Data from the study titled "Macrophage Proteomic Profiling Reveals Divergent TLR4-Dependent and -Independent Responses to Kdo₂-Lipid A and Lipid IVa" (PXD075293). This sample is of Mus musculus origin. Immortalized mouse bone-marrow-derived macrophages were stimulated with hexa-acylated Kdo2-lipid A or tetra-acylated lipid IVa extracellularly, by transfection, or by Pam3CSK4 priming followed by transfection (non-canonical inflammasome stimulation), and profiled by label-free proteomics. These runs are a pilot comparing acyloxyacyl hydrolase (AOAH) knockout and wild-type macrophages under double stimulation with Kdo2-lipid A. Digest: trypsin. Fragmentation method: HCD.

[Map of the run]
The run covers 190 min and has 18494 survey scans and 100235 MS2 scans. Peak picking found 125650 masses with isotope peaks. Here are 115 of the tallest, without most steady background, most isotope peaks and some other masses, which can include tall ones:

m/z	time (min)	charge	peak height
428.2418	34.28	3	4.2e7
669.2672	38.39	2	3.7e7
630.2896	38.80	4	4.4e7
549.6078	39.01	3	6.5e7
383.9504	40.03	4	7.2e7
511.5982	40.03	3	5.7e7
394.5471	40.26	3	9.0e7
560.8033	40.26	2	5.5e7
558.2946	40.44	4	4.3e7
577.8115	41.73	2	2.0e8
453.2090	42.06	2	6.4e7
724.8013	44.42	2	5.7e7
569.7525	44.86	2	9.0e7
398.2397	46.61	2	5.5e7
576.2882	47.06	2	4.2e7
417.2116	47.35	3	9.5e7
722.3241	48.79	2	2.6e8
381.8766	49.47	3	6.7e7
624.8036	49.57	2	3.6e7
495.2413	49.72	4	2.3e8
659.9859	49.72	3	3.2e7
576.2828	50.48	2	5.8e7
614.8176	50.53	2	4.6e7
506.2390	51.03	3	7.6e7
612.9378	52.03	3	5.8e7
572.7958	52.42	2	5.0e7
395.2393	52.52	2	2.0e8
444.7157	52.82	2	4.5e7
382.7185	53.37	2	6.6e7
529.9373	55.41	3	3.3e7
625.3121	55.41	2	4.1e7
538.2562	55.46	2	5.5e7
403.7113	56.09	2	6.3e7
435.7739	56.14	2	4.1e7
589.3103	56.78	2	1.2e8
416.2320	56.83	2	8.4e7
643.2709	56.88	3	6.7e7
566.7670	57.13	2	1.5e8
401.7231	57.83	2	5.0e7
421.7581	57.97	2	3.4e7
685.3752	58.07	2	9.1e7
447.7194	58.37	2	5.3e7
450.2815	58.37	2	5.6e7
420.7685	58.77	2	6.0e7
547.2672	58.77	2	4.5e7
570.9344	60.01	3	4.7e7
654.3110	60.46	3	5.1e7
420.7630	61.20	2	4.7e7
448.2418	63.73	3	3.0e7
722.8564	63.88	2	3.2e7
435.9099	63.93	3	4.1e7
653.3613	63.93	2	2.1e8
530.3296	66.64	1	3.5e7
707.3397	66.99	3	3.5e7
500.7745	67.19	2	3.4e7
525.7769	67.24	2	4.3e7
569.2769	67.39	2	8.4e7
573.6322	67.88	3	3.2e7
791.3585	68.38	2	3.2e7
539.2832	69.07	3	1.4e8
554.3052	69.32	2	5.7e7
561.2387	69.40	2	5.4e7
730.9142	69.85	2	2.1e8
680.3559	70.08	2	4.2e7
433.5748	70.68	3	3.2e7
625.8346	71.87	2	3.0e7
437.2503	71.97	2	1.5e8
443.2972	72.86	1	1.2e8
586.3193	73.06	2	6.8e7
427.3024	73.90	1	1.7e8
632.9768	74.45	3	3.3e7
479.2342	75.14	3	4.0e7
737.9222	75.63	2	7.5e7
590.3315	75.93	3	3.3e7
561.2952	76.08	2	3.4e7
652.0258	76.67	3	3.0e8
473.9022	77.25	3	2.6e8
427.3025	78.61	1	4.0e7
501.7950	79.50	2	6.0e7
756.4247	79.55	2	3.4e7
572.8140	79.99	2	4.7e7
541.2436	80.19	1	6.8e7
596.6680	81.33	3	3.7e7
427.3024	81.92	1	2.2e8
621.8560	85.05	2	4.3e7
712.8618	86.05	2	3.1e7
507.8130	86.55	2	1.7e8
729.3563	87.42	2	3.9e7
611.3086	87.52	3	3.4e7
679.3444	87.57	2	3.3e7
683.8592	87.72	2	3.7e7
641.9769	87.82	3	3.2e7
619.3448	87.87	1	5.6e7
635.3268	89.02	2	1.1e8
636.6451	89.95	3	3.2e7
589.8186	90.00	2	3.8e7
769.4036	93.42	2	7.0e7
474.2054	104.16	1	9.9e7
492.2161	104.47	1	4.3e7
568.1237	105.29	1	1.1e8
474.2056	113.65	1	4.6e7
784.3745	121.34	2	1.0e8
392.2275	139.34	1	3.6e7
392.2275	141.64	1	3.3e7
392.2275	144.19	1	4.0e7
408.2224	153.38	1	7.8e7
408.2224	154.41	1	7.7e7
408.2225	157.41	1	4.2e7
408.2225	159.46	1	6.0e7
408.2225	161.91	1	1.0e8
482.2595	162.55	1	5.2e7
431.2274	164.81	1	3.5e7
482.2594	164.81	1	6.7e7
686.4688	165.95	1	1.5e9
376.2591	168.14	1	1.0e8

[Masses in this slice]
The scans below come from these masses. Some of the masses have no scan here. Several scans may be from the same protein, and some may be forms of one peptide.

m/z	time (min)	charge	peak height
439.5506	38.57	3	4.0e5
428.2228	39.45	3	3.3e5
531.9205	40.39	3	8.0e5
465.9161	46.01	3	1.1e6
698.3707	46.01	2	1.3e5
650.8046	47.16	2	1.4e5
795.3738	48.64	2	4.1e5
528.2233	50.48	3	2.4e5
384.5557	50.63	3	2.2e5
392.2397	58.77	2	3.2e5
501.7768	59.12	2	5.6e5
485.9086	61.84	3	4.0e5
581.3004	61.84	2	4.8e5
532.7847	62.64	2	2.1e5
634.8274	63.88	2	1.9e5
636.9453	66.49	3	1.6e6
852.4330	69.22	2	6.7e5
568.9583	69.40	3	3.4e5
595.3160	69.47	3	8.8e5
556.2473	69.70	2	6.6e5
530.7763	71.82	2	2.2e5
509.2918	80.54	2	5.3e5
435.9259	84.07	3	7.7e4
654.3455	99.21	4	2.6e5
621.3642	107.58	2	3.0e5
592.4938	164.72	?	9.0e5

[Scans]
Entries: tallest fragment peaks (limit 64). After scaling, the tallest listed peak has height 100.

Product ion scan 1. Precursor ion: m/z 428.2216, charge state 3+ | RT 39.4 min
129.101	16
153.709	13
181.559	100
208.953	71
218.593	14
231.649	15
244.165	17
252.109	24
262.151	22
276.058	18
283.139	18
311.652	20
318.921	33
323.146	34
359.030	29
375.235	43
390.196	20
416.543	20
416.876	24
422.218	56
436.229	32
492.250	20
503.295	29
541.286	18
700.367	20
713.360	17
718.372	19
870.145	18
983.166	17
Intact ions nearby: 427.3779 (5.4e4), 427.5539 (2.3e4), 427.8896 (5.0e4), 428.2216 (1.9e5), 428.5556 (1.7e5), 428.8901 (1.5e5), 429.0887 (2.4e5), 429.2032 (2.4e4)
Fragment ions: 262.151 = y2 +SR, 375.235 = y3 +L, 503.295 = y4 +Q, 252.109 = b2 +HN, 323.146 = b3 +A, 436.229 = b4 +I, 283.139 = b5++ +E, 311.652 = b6++ +G, 700.367 = y7-H2O, 422.218 = p-H2O+++
Possible sequences:
1. HNAIEGGTQLSR | 0.99

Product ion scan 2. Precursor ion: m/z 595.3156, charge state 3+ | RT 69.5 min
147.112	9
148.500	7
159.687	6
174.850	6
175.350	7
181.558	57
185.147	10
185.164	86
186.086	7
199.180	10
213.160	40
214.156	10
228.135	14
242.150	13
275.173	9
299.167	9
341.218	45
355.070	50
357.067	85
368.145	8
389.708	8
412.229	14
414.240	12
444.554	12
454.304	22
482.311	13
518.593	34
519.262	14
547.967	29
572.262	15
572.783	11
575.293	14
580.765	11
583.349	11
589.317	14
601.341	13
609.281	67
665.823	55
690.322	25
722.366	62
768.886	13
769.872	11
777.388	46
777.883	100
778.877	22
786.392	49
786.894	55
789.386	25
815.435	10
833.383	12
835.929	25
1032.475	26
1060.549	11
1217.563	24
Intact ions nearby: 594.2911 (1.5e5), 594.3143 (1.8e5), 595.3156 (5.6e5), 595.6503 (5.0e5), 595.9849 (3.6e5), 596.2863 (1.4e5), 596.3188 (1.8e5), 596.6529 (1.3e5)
Fragment ions: 147.112 = y1 +K, 275.173 = y2 +Q, 412.229 = y3 +H, 575.293 = y4 +Y, 690.322 = y5 +D, 789.386 = y6 +V, 1032.475 = y8 +NE, 580.765 = y9++ +Q, 1217.563 = y10 +G, 609.281 = y10++, 665.823 = y11++ +L, 722.366 = y12++ +L, 786.392 = y13++ +Q, 835.929 = y14++ +V, 213.160 = b2 +IV, 341.218 = b3 +Q, 454.304 = b4 +L, 572.262 = y9-NH3++, 777.388 = y13-H2O++, 777.883 = y13-NH3++, 185.164 = a2, 589.317 = p-H2O+++, 186.086 = GQ internal, 214.156 = QL-CO internal, 228.135 = VQ internal, 242.150 = QL internal, 786.894 = y13++ isotope
Possible sequences:
1. IVQLLGQNEVDYHQK | 0.99

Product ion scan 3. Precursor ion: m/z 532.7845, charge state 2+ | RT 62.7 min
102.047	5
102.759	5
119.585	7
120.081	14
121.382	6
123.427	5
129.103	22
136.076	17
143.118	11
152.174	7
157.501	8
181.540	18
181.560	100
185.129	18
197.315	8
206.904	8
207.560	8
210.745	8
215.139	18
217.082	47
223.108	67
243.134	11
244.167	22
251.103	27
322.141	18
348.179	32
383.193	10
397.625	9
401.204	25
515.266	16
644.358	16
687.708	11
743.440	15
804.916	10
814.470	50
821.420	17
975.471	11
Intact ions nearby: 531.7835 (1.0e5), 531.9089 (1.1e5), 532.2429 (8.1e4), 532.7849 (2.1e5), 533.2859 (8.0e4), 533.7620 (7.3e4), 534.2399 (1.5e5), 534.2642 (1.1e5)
Fragment ions: 244.167 = y2 +PK, 644.358 = y6, 743.440 = y7 +V, 814.470 = y8 +A, 251.103 = b2 +SY, 322.141 = b3 +A, 129.103 = y1-H2O, 223.108 = a2, 401.204 = SEAI internal, 136.076 = immonium Y
Possible sequences:
1. SYAVSEAIPK | 0.80

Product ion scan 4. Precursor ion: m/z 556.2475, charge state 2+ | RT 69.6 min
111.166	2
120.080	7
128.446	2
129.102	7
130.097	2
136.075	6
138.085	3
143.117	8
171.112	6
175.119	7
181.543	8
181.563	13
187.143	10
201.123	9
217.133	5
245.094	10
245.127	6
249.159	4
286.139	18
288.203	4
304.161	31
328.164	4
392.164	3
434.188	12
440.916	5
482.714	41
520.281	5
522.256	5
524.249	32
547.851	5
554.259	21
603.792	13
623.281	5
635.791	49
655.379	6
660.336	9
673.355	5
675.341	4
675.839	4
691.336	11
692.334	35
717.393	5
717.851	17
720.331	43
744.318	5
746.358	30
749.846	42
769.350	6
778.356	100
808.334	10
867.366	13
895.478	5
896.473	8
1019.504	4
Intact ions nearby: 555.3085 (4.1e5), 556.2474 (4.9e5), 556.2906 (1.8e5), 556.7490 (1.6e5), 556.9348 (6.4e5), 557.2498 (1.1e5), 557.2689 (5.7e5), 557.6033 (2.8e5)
Fragment ions: 175.119 = y1 +R, 304.161 = y2 +E, 623.281 = y5 +GFD, 720.331 = y6 +P, 867.366 = y7 +M[+15.9949], 434.188 = y7++, 482.714 = y8++ +P, 245.127 = b2 +FP, 392.164 = b3 +M[+15.9949], 808.334 = b7, 328.164 = b3-CH4SO, 217.133 = a2, 524.249 = p-CH4SO++, 120.080 = immonium F
Possible sequences:
1. FPM[+15.9949]PGFDER | 0.99

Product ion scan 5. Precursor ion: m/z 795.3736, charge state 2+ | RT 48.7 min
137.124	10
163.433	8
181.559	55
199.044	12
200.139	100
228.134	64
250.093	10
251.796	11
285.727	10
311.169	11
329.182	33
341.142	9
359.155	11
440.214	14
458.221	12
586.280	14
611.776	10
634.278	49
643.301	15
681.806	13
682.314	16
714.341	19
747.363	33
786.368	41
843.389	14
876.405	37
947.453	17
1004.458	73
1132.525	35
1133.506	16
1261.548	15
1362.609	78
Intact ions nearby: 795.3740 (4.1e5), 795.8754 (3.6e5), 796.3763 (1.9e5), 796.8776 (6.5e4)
Fragment ions: 876.405 = y6, 1004.458 = y8 +GA, 586.280 = b6, 643.301 = b7 +G, 714.341 = b8 +A, 786.368 = p-H2O++
Possible sequences:
1. VVGNDTGAYKC[+57.0215]SYR | 0.60

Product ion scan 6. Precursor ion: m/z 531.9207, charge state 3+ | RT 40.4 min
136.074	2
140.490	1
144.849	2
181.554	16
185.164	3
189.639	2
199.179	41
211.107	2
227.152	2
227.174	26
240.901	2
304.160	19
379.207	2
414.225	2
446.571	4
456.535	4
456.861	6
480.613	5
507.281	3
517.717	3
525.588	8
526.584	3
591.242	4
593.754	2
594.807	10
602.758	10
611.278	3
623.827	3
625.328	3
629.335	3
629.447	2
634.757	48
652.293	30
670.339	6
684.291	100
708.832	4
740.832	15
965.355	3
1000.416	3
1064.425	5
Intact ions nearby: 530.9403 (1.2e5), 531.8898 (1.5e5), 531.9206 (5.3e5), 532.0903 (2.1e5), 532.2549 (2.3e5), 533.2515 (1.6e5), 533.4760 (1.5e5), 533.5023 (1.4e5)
Fragment ions: 304.160 = y2 +ER, 591.242 = y9++, 634.757 = y10++ +S, 684.291 = y11++ +V, 740.832 = y12++ +L, 227.174 = b2 +LL, 602.758 = y10-CH4SO++, 652.293 = y11-CH4SO++, 708.832 = y12-CH4SO++, 199.179 = a2
Possible sequences:
1. LLVSM[+15.9949]C[+57.0215]QGNRDER | 0.99

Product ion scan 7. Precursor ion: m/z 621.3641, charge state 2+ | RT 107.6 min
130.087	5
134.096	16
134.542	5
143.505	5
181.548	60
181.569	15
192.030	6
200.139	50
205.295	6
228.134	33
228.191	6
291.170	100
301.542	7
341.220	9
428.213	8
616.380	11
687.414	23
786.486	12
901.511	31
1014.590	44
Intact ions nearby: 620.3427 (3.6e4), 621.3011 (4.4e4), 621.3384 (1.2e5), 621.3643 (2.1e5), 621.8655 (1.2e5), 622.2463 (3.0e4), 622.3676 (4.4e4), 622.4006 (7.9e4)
Fragment ions: 616.380 = y6, 687.414 = y7 +A, 786.486 = y8 +V, 901.511 = y9 +D, 1014.590 = y10 +L, 228.134 = b2 +NI, 341.220 = b3 +L, 200.139 = a2
Possible sequences:
1. NILDVASGALLR | 0.90

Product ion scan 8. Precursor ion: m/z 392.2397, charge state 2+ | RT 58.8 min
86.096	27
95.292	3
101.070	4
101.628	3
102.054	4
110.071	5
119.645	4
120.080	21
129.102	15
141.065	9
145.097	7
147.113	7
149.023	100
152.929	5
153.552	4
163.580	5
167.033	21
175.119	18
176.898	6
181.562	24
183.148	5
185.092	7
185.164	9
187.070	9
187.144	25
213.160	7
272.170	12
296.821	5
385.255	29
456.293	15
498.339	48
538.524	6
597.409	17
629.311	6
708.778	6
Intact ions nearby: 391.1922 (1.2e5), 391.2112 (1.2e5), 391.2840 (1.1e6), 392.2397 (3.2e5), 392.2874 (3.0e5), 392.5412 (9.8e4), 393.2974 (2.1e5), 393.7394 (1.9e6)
Fragment ions: 175.119 = y1 +R, 272.170 = y2 +P, 385.255 = y3 +I, 498.339 = y4 +I, 597.409 = y5 +V, 187.070 = b2 +AD, 86.096 = immonium L/I
Possible sequences:
1. ADVIIPR | 0.99

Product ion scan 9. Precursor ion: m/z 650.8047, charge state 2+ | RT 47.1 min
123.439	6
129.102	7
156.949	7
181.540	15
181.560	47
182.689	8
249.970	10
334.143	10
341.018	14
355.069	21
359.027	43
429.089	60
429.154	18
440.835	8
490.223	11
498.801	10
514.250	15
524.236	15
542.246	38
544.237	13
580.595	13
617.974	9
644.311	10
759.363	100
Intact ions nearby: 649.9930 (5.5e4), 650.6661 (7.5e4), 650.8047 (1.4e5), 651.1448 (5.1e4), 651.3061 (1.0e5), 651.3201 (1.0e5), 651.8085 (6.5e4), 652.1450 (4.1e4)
Fragment ions: 490.223 = y6, 759.363 = y9 +PAT, 429.154 = b4, 542.246 = b5 +L, 129.102 = y1-H2O, 644.311 = y8-H2O, 524.236 = b5-H2O, 514.250 = a5
Possible sequences:
1. SPDELPATGGDGGK | 0.60

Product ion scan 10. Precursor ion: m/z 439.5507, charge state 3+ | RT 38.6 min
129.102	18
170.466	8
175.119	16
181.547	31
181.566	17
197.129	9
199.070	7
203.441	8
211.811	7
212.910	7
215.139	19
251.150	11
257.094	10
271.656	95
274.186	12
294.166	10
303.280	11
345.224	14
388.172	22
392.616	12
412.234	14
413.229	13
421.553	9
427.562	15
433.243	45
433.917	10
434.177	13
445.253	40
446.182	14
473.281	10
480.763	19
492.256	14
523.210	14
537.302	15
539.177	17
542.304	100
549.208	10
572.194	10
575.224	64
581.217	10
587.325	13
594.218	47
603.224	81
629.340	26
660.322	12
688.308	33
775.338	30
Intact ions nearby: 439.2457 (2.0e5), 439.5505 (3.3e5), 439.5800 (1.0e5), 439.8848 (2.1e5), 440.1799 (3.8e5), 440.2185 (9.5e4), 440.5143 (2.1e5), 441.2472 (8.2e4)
Fragment ions: 175.119 = y1 +R, 445.253 = y4 +GVN, 542.304 = y5 +P, 271.656 = y5++, 629.340 = y6 +S, 446.182 = b3 +REC[+57.0215], 575.224 = b4 +E, 688.308 = b5 +L, 775.338 = b6 +S, 388.172 = b6++
Possible sequences:
1. REC[+57.0215]ELSPGVNR | 0.99

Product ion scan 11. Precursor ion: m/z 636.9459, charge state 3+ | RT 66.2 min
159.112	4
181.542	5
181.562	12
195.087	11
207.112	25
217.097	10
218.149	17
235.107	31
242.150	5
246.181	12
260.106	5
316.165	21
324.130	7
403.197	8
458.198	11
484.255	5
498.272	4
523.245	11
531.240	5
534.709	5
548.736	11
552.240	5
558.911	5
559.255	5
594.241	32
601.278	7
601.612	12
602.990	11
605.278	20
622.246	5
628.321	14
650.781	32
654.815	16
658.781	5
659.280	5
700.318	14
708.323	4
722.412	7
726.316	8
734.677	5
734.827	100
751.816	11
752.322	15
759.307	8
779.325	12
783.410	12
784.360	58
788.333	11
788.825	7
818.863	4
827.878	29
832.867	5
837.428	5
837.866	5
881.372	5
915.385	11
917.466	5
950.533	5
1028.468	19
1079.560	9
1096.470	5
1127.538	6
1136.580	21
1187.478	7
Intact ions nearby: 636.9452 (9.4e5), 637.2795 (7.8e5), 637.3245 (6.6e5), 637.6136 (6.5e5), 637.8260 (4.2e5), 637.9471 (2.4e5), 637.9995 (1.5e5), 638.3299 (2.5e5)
Fragment ions: no assignments
Possible sequences: unassigned

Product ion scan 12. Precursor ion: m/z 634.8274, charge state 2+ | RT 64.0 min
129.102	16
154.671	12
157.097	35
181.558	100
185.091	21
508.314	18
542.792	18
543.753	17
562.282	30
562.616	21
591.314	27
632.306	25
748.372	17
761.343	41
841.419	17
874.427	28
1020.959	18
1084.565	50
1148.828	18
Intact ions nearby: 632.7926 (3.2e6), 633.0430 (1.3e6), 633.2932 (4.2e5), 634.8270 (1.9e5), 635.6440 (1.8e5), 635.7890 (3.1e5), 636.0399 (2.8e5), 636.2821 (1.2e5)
Fragment ions: 632.306 = y6, 761.343 = y7 +E, 874.427 = y8 +L, 1084.565 = y10 +PL, 542.792 = y10++, 591.314 = y11++ +P, 185.091 = b2 +SP, 508.314 = b5 +PLL, 157.097 = a2
Possible sequences:
1. SPPLLESPDASR | 0.90

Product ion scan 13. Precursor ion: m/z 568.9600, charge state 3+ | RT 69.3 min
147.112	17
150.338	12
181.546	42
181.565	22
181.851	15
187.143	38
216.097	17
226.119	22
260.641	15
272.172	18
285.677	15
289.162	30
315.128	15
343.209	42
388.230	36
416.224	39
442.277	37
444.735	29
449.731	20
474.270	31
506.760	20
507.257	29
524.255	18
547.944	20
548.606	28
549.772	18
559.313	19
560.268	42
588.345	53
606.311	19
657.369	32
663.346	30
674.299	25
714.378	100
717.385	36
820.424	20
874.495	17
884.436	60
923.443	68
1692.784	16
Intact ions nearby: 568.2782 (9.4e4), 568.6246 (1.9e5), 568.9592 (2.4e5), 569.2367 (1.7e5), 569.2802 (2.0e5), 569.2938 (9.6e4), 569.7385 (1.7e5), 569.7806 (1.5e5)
Fragment ions: 272.172 = y2 +PR, 343.209 = y3 +A, 442.277 = y4 +V, 657.369 = y6 +SQ, 820.424 = y7 +Y, 674.299 = b7, 884.436 = b9 +PI
Possible sequences:
1. APTSTDTPIYSQVAPR picked at isotope +1 | 0.90

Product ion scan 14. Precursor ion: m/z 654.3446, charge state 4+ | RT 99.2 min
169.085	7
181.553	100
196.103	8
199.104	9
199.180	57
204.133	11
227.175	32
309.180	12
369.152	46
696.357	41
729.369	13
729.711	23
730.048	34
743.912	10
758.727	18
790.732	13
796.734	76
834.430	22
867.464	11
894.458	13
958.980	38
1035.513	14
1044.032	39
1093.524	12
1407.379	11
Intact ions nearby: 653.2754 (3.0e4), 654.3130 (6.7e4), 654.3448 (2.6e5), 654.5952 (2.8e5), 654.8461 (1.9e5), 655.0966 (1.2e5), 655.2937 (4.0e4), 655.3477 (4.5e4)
Fragment ions: 204.133 = y2 +GK, 743.912 = y13++, 894.458 = y16++ +ADD, 958.980 = y17++ +E, 1044.032 = y19++ +GI, 696.357 = y19+++, 796.734 = y22+++ +DSV, 834.430 = y23+++ +L, 227.175 = b2 +IL, 1035.513 = y19-NH3++, 199.180 = a2
Possible sequences:
1. ILDSVGIEADDDRLNKVISELN[+0.9840]GK | 0.70
2. ILDSVGIEADDDRLN[+0.9840]KVISELNGK | 0.15
The site of the modification is ambiguous.

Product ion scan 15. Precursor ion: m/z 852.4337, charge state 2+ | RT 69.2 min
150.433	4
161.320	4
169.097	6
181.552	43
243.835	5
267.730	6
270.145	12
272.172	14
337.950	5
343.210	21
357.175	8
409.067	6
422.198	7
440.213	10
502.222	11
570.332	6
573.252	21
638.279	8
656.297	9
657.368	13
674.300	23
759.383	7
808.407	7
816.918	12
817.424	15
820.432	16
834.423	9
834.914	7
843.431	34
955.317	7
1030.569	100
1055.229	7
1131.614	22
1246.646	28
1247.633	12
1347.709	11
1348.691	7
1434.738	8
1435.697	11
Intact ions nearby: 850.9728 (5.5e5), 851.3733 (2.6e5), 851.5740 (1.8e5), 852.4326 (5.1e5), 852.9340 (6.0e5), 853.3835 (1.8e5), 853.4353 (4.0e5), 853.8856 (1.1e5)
Fragment ions: 272.172 = y2 +PR, 343.210 = y3 +A, 570.332 = y5 +QV, 657.368 = y6 +S, 820.432 = y7 +Y, 1030.569 = y9 +PI, 1131.614 = y10 +T, 1246.646 = y11 +D, 1347.709 = y12 +T, 1434.738 = y13 +S, 816.918 = y15++ +PT, 169.097 = b2 +AP, 270.145 = b3 +T, 357.175 = b4 +S, 573.252 = b6 +TD, 674.300 = b7 +T, 759.383 = y14-H2O++, 808.407 = y15-NH3++, 440.213 = b5-H2O, 656.297 = b7-H2O, 843.431 = p-H2O++, 817.424 = y15++ isotope
Possible sequences:
1. APTSTDTPIYSQVAPR | 0.99

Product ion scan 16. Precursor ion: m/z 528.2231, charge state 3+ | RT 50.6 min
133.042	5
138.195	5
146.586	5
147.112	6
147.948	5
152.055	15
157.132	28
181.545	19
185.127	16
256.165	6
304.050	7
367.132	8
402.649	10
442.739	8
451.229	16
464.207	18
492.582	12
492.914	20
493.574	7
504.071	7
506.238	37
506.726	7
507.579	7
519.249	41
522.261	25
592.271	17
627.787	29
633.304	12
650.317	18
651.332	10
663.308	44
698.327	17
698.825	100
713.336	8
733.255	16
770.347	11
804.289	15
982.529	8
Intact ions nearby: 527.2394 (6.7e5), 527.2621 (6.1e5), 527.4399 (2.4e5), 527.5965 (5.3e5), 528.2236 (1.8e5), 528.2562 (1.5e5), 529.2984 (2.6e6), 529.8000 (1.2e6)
Fragment ions: 451.229 = y3 +FER, 522.261 = y4 +A, 650.317 = y5 +Q, 733.255 = b6, 367.132 = b6++, 804.289 = b7 +A, 402.649 = b7++, 633.304 = y5-NH3, 133.042 = a1
Possible sequences:
1. C[+57.0215]RDADDAEQAFER | 0.90

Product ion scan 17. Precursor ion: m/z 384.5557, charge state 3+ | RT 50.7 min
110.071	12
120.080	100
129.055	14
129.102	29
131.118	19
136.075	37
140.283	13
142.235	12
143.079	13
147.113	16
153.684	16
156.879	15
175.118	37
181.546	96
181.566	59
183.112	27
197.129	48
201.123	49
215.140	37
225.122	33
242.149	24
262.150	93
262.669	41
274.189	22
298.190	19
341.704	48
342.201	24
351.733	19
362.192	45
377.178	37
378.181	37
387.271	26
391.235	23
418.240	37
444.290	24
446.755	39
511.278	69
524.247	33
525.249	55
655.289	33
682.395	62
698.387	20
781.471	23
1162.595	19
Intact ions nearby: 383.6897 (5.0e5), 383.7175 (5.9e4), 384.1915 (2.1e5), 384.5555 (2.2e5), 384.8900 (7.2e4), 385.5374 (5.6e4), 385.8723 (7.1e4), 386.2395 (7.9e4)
Fragment ions: 175.118 = y1 +R, 274.189 = y2 +V, 387.271 = y3 +L, 262.669 = y4++ +H, 298.190 = y5++ +A, 682.395 = y6 +S, 341.704 = y6++, 781.471 = y7 +V, 391.235 = y7++, 242.149 = b2 +LQ, 446.755 = y8-H2O++, 511.278 = y9-NH3++, 225.122 = b2-NH3, 110.071 = immonium H
Possible sequences:
1. LQEVSAHLVR | 0.99

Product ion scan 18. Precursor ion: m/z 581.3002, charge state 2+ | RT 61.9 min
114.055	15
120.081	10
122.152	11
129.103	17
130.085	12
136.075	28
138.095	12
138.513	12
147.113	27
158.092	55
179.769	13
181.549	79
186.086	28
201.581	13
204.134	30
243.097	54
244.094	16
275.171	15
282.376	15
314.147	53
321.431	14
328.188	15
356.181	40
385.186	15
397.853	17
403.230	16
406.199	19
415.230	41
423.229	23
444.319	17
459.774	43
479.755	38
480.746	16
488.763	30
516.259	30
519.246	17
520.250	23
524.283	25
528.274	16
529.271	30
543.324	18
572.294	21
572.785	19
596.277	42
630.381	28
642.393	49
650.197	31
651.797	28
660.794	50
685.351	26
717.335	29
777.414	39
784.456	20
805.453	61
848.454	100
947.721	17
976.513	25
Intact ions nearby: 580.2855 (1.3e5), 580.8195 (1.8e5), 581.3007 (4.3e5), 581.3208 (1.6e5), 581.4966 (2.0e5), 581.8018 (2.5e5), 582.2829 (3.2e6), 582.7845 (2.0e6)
Fragment ions: 147.113 = y1 +K, 444.319 = y4 +ALL, 630.381 = y6 +AD, 777.414 = y7 +M[+15.9949], 848.454 = y8 +A, 976.513 = y9 +Q, 488.763 = y9++, 524.283 = y10++ +A, 186.086 = b2 +NA, 314.147 = b3 +Q, 385.186 = b4 +A, 129.103 = y1-H2O, 130.085 = y1-NH3, 784.456 = y8-CH4SO, 479.755 = y9-H2O++, 158.092 = a2, 572.294 = p-H2O++, 572.785 = p-NH3++
Possible sequences:
1. NAQAM[+15.9949]ADALLK | 0.99

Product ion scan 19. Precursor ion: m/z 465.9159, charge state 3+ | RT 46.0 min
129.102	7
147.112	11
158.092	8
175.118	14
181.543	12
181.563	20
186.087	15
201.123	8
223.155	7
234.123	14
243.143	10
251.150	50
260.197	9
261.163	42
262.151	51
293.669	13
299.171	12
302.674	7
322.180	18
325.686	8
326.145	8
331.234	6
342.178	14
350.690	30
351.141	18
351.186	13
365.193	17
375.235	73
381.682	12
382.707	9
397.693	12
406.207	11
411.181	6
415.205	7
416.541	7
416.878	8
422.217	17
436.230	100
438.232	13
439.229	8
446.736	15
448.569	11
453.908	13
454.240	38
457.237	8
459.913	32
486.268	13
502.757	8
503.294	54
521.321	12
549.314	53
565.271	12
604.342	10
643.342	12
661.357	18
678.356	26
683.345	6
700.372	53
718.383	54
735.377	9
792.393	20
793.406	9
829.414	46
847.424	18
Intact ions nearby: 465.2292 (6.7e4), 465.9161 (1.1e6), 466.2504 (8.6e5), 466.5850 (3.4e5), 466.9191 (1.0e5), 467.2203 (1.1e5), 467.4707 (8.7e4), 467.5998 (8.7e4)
Against scan 1, this peptide measures about 113.08 Da heavier. Shared peaks include scan 1's y2, y3 and y4. Shifted by that mass: that scan's b2 to 365.193 (b3 here), b3 to 436.230 (b4 here), b4 to 549.314 (b5 here).
Fragment ions: 175.118 = y1 +R, 262.151 = y2 +S, 375.235 = y3 +L, 503.294 = y4 +Q, 604.342 = y5 +T, 302.674 = y5++, 661.357 = y6 +G, 718.383 = y7 +G, 847.424 = y8 +E, 251.150 = b2 +LH, 365.193 = b3 +N, 436.230 = b4 +A, 549.314 = b5 +I, 678.356 = b6 +E, 735.377 = b7 +G, 792.393 = b8 +G, 158.092 = y1-NH3, 486.268 = y4-NH3, 243.143 = y4-H2O++, 293.669 = y5-H2O++, 322.180 = y6-H2O++, 700.372 = y7-H2O, 350.690 = y7-H2O++, 829.414 = y8-H2O, 223.155 = a2, 521.321 = a5, 459.913 = p-H2O+++, 186.087 = NA internal, 201.123 = LS internal, 299.171 = NAI internal
Possible sequences:
1. LHNAIEGGTQLSR | 0.99

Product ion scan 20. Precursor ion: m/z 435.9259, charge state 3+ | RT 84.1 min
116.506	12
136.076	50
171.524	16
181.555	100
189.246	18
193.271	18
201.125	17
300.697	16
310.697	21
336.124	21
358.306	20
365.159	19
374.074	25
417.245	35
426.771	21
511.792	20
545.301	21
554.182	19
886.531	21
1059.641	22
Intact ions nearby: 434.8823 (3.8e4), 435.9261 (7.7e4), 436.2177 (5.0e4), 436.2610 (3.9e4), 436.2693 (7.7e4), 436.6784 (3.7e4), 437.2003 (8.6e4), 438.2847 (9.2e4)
Fragment ions: 417.245 = y3 +ELR, 545.301 = y4 +Q, 511.792 = y8++
Possible sequences:
1. LGLHQVLQELR | 0.85

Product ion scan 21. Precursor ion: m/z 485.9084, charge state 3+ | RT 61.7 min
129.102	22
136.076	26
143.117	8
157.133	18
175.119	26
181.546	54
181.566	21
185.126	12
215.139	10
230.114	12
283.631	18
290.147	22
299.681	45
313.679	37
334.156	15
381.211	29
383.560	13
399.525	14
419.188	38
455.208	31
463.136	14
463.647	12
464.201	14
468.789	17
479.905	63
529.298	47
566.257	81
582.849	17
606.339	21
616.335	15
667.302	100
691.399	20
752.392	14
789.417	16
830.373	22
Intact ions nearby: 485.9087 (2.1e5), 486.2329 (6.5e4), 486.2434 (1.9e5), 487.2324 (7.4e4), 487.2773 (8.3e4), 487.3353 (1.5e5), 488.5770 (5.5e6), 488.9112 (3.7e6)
Fragment ions: 175.119 = y1 +R, 290.147 = y2 +D, 419.188 = y3 +E, 566.257 = y4 +F, 283.631 = y4++, 667.302 = y5 +T, 334.156 = y5++, 830.373 = y6 +Y, 529.298 = b5, 313.679 = b6++ +P, 789.417 = b7 +Y, 455.208 = y7-H2O++, 479.905 = p-H2O+++, 136.076 = immonium Y
Possible sequences:
1. TGKEIPYTFEDR | 0.99

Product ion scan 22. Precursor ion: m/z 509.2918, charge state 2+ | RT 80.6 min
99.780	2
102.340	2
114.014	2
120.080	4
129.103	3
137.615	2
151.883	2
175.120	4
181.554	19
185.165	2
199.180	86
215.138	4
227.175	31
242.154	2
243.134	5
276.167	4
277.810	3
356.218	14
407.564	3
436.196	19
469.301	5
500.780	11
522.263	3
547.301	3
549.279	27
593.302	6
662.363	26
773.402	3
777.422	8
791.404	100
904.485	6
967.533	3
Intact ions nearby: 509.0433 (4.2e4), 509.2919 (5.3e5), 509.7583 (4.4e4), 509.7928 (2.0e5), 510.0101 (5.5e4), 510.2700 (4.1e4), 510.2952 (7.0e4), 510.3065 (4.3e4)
Fragment ions: 175.120 = y1 +R, 276.167 = y2 +T, 436.196 = y3 +C[+57.0215], 549.279 = y4 +L, 662.363 = y5 +I, 791.404 = y6 +E, 904.485 = y7 +I, 227.175 = b2 +LI, 356.218 = b3 +E, 469.301 = b4 +I, 773.402 = y6-H2O, 199.180 = a2, 500.780 = p-NH3++, 215.138 = IE-CO internal, 243.134 = IE internal
Possible sequences:
1. LIEILC[+57.0215]TR | 0.99

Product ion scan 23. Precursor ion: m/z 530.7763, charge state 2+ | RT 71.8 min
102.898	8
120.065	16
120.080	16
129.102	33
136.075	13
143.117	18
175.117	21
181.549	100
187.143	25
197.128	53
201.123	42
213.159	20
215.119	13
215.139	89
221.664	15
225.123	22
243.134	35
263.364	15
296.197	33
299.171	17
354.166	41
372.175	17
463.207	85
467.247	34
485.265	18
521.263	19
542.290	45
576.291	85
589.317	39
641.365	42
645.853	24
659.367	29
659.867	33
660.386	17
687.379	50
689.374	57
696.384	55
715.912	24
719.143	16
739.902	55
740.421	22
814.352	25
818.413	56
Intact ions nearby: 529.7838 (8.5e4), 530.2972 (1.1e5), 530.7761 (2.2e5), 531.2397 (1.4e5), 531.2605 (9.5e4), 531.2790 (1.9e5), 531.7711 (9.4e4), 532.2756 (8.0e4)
Fragment ions: 175.117 = y1 +R, 463.207 = y3 +C[+57.0215]Q, 576.291 = y4 +L, 689.374 = y5 +L, 818.413 = y6 +E, 243.134 = b2 +EI, 372.175 = b3 +E, 485.265 = b4 +L, 225.123 = b2-H2O, 354.166 = b3-H2O, 467.247 = b4-H2O, 215.139 = a2
Possible sequences:
1. EIELLC[+57.0215]QR | 0.99

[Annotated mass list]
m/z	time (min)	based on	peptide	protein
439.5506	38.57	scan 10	REC[+57.0215]ELSPGVNR	Srrt
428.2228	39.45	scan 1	HNAIEGGTQLSR	Dkc1
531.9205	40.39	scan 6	LLVSM[+15.9949]C[+57.0215]QGNRDER	Anxa7
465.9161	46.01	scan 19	LHNAIEGGTQLSR	Dkc1
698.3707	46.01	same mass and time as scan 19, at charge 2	LHNAIEGGTQLSR	Dkc1
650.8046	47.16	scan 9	SPDELPATGGDGGK (uncertain)	Diaph1, if the peptide is right
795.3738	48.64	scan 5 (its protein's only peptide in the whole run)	VVGNDTGAYKC[+57.0215]SYR (uncertain)	Kdr, if the peptide is right (rests on one peptide)
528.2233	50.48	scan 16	C[+57.0215]RDADDAEQAFER	Pstpip1
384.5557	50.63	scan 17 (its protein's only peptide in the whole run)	LQEVSAHLVR	Armc6 (rests on one peptide)
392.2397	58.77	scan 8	ADVIIPR	Uck2 (or a close relative)
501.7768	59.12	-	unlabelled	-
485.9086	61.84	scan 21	TGKEIPYTFEDR	Shmt2
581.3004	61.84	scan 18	NAQAM[+15.9949]ADALLK	Shmt2
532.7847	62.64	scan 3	SYAVSEAIPK (uncertain)	Xpnpep1, if the peptide is right
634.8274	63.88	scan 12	SPPLLESPDASR	Snx17
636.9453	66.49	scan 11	unlabelled	-
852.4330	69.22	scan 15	APTSTDTPIYSQVAPR	Ptpn18
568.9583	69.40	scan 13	APTSTDTPIYSQVAPR picked at isotope +1	Ptpn18
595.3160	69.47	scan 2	IVQLLGQNEVDYHQK	Uck2
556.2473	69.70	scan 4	FPM[+15.9949]PGFDER	Shmt2
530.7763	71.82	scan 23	EIELLC[+57.0215]QR	Shmt2
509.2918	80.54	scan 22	LIEILC[+57.0215]TR	Anxa7 (or a close relative)
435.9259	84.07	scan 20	LGLHQVLQELR	Diaph1
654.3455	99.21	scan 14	ILDSVGIEADDDRLNKVISELN[+0.9840]GK (site uncertain)	Rplp2
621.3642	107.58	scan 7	NILDVASGALLR	Tbl3
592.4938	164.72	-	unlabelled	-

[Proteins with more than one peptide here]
- Scans 1 and 19: 2 peptides of H/ACA ribonucleoprotein complex subunit DKC1 (Dkc1, Q9ESX5). These scans cover residues 159-171 of its 509 residues.
- Scans 2 and 8: 2 peptides of Uridine-cytidine kinase 2 (Uck2, Q99PM9). These scans cover residues 40-54 and 204-210 of its 261 residues. 1 of the peptides could also come from a close relative.
- Scans 4, 18, 21 and 23: 4 peptides of Serine hydroxymethyltransferase, mitochondrial (Shmt2, Q9CZN7). These scans cover residues 114-121, 303-314, 357-367 and 496-504 of its 504 residues.
- Scans 6 and 22: 2 peptides of Annexin A7 (Anxa7, Q07076). These scans cover residues 255-262 and 297-309 of its 463 residues. 1 of the peptides could also come from a close relative.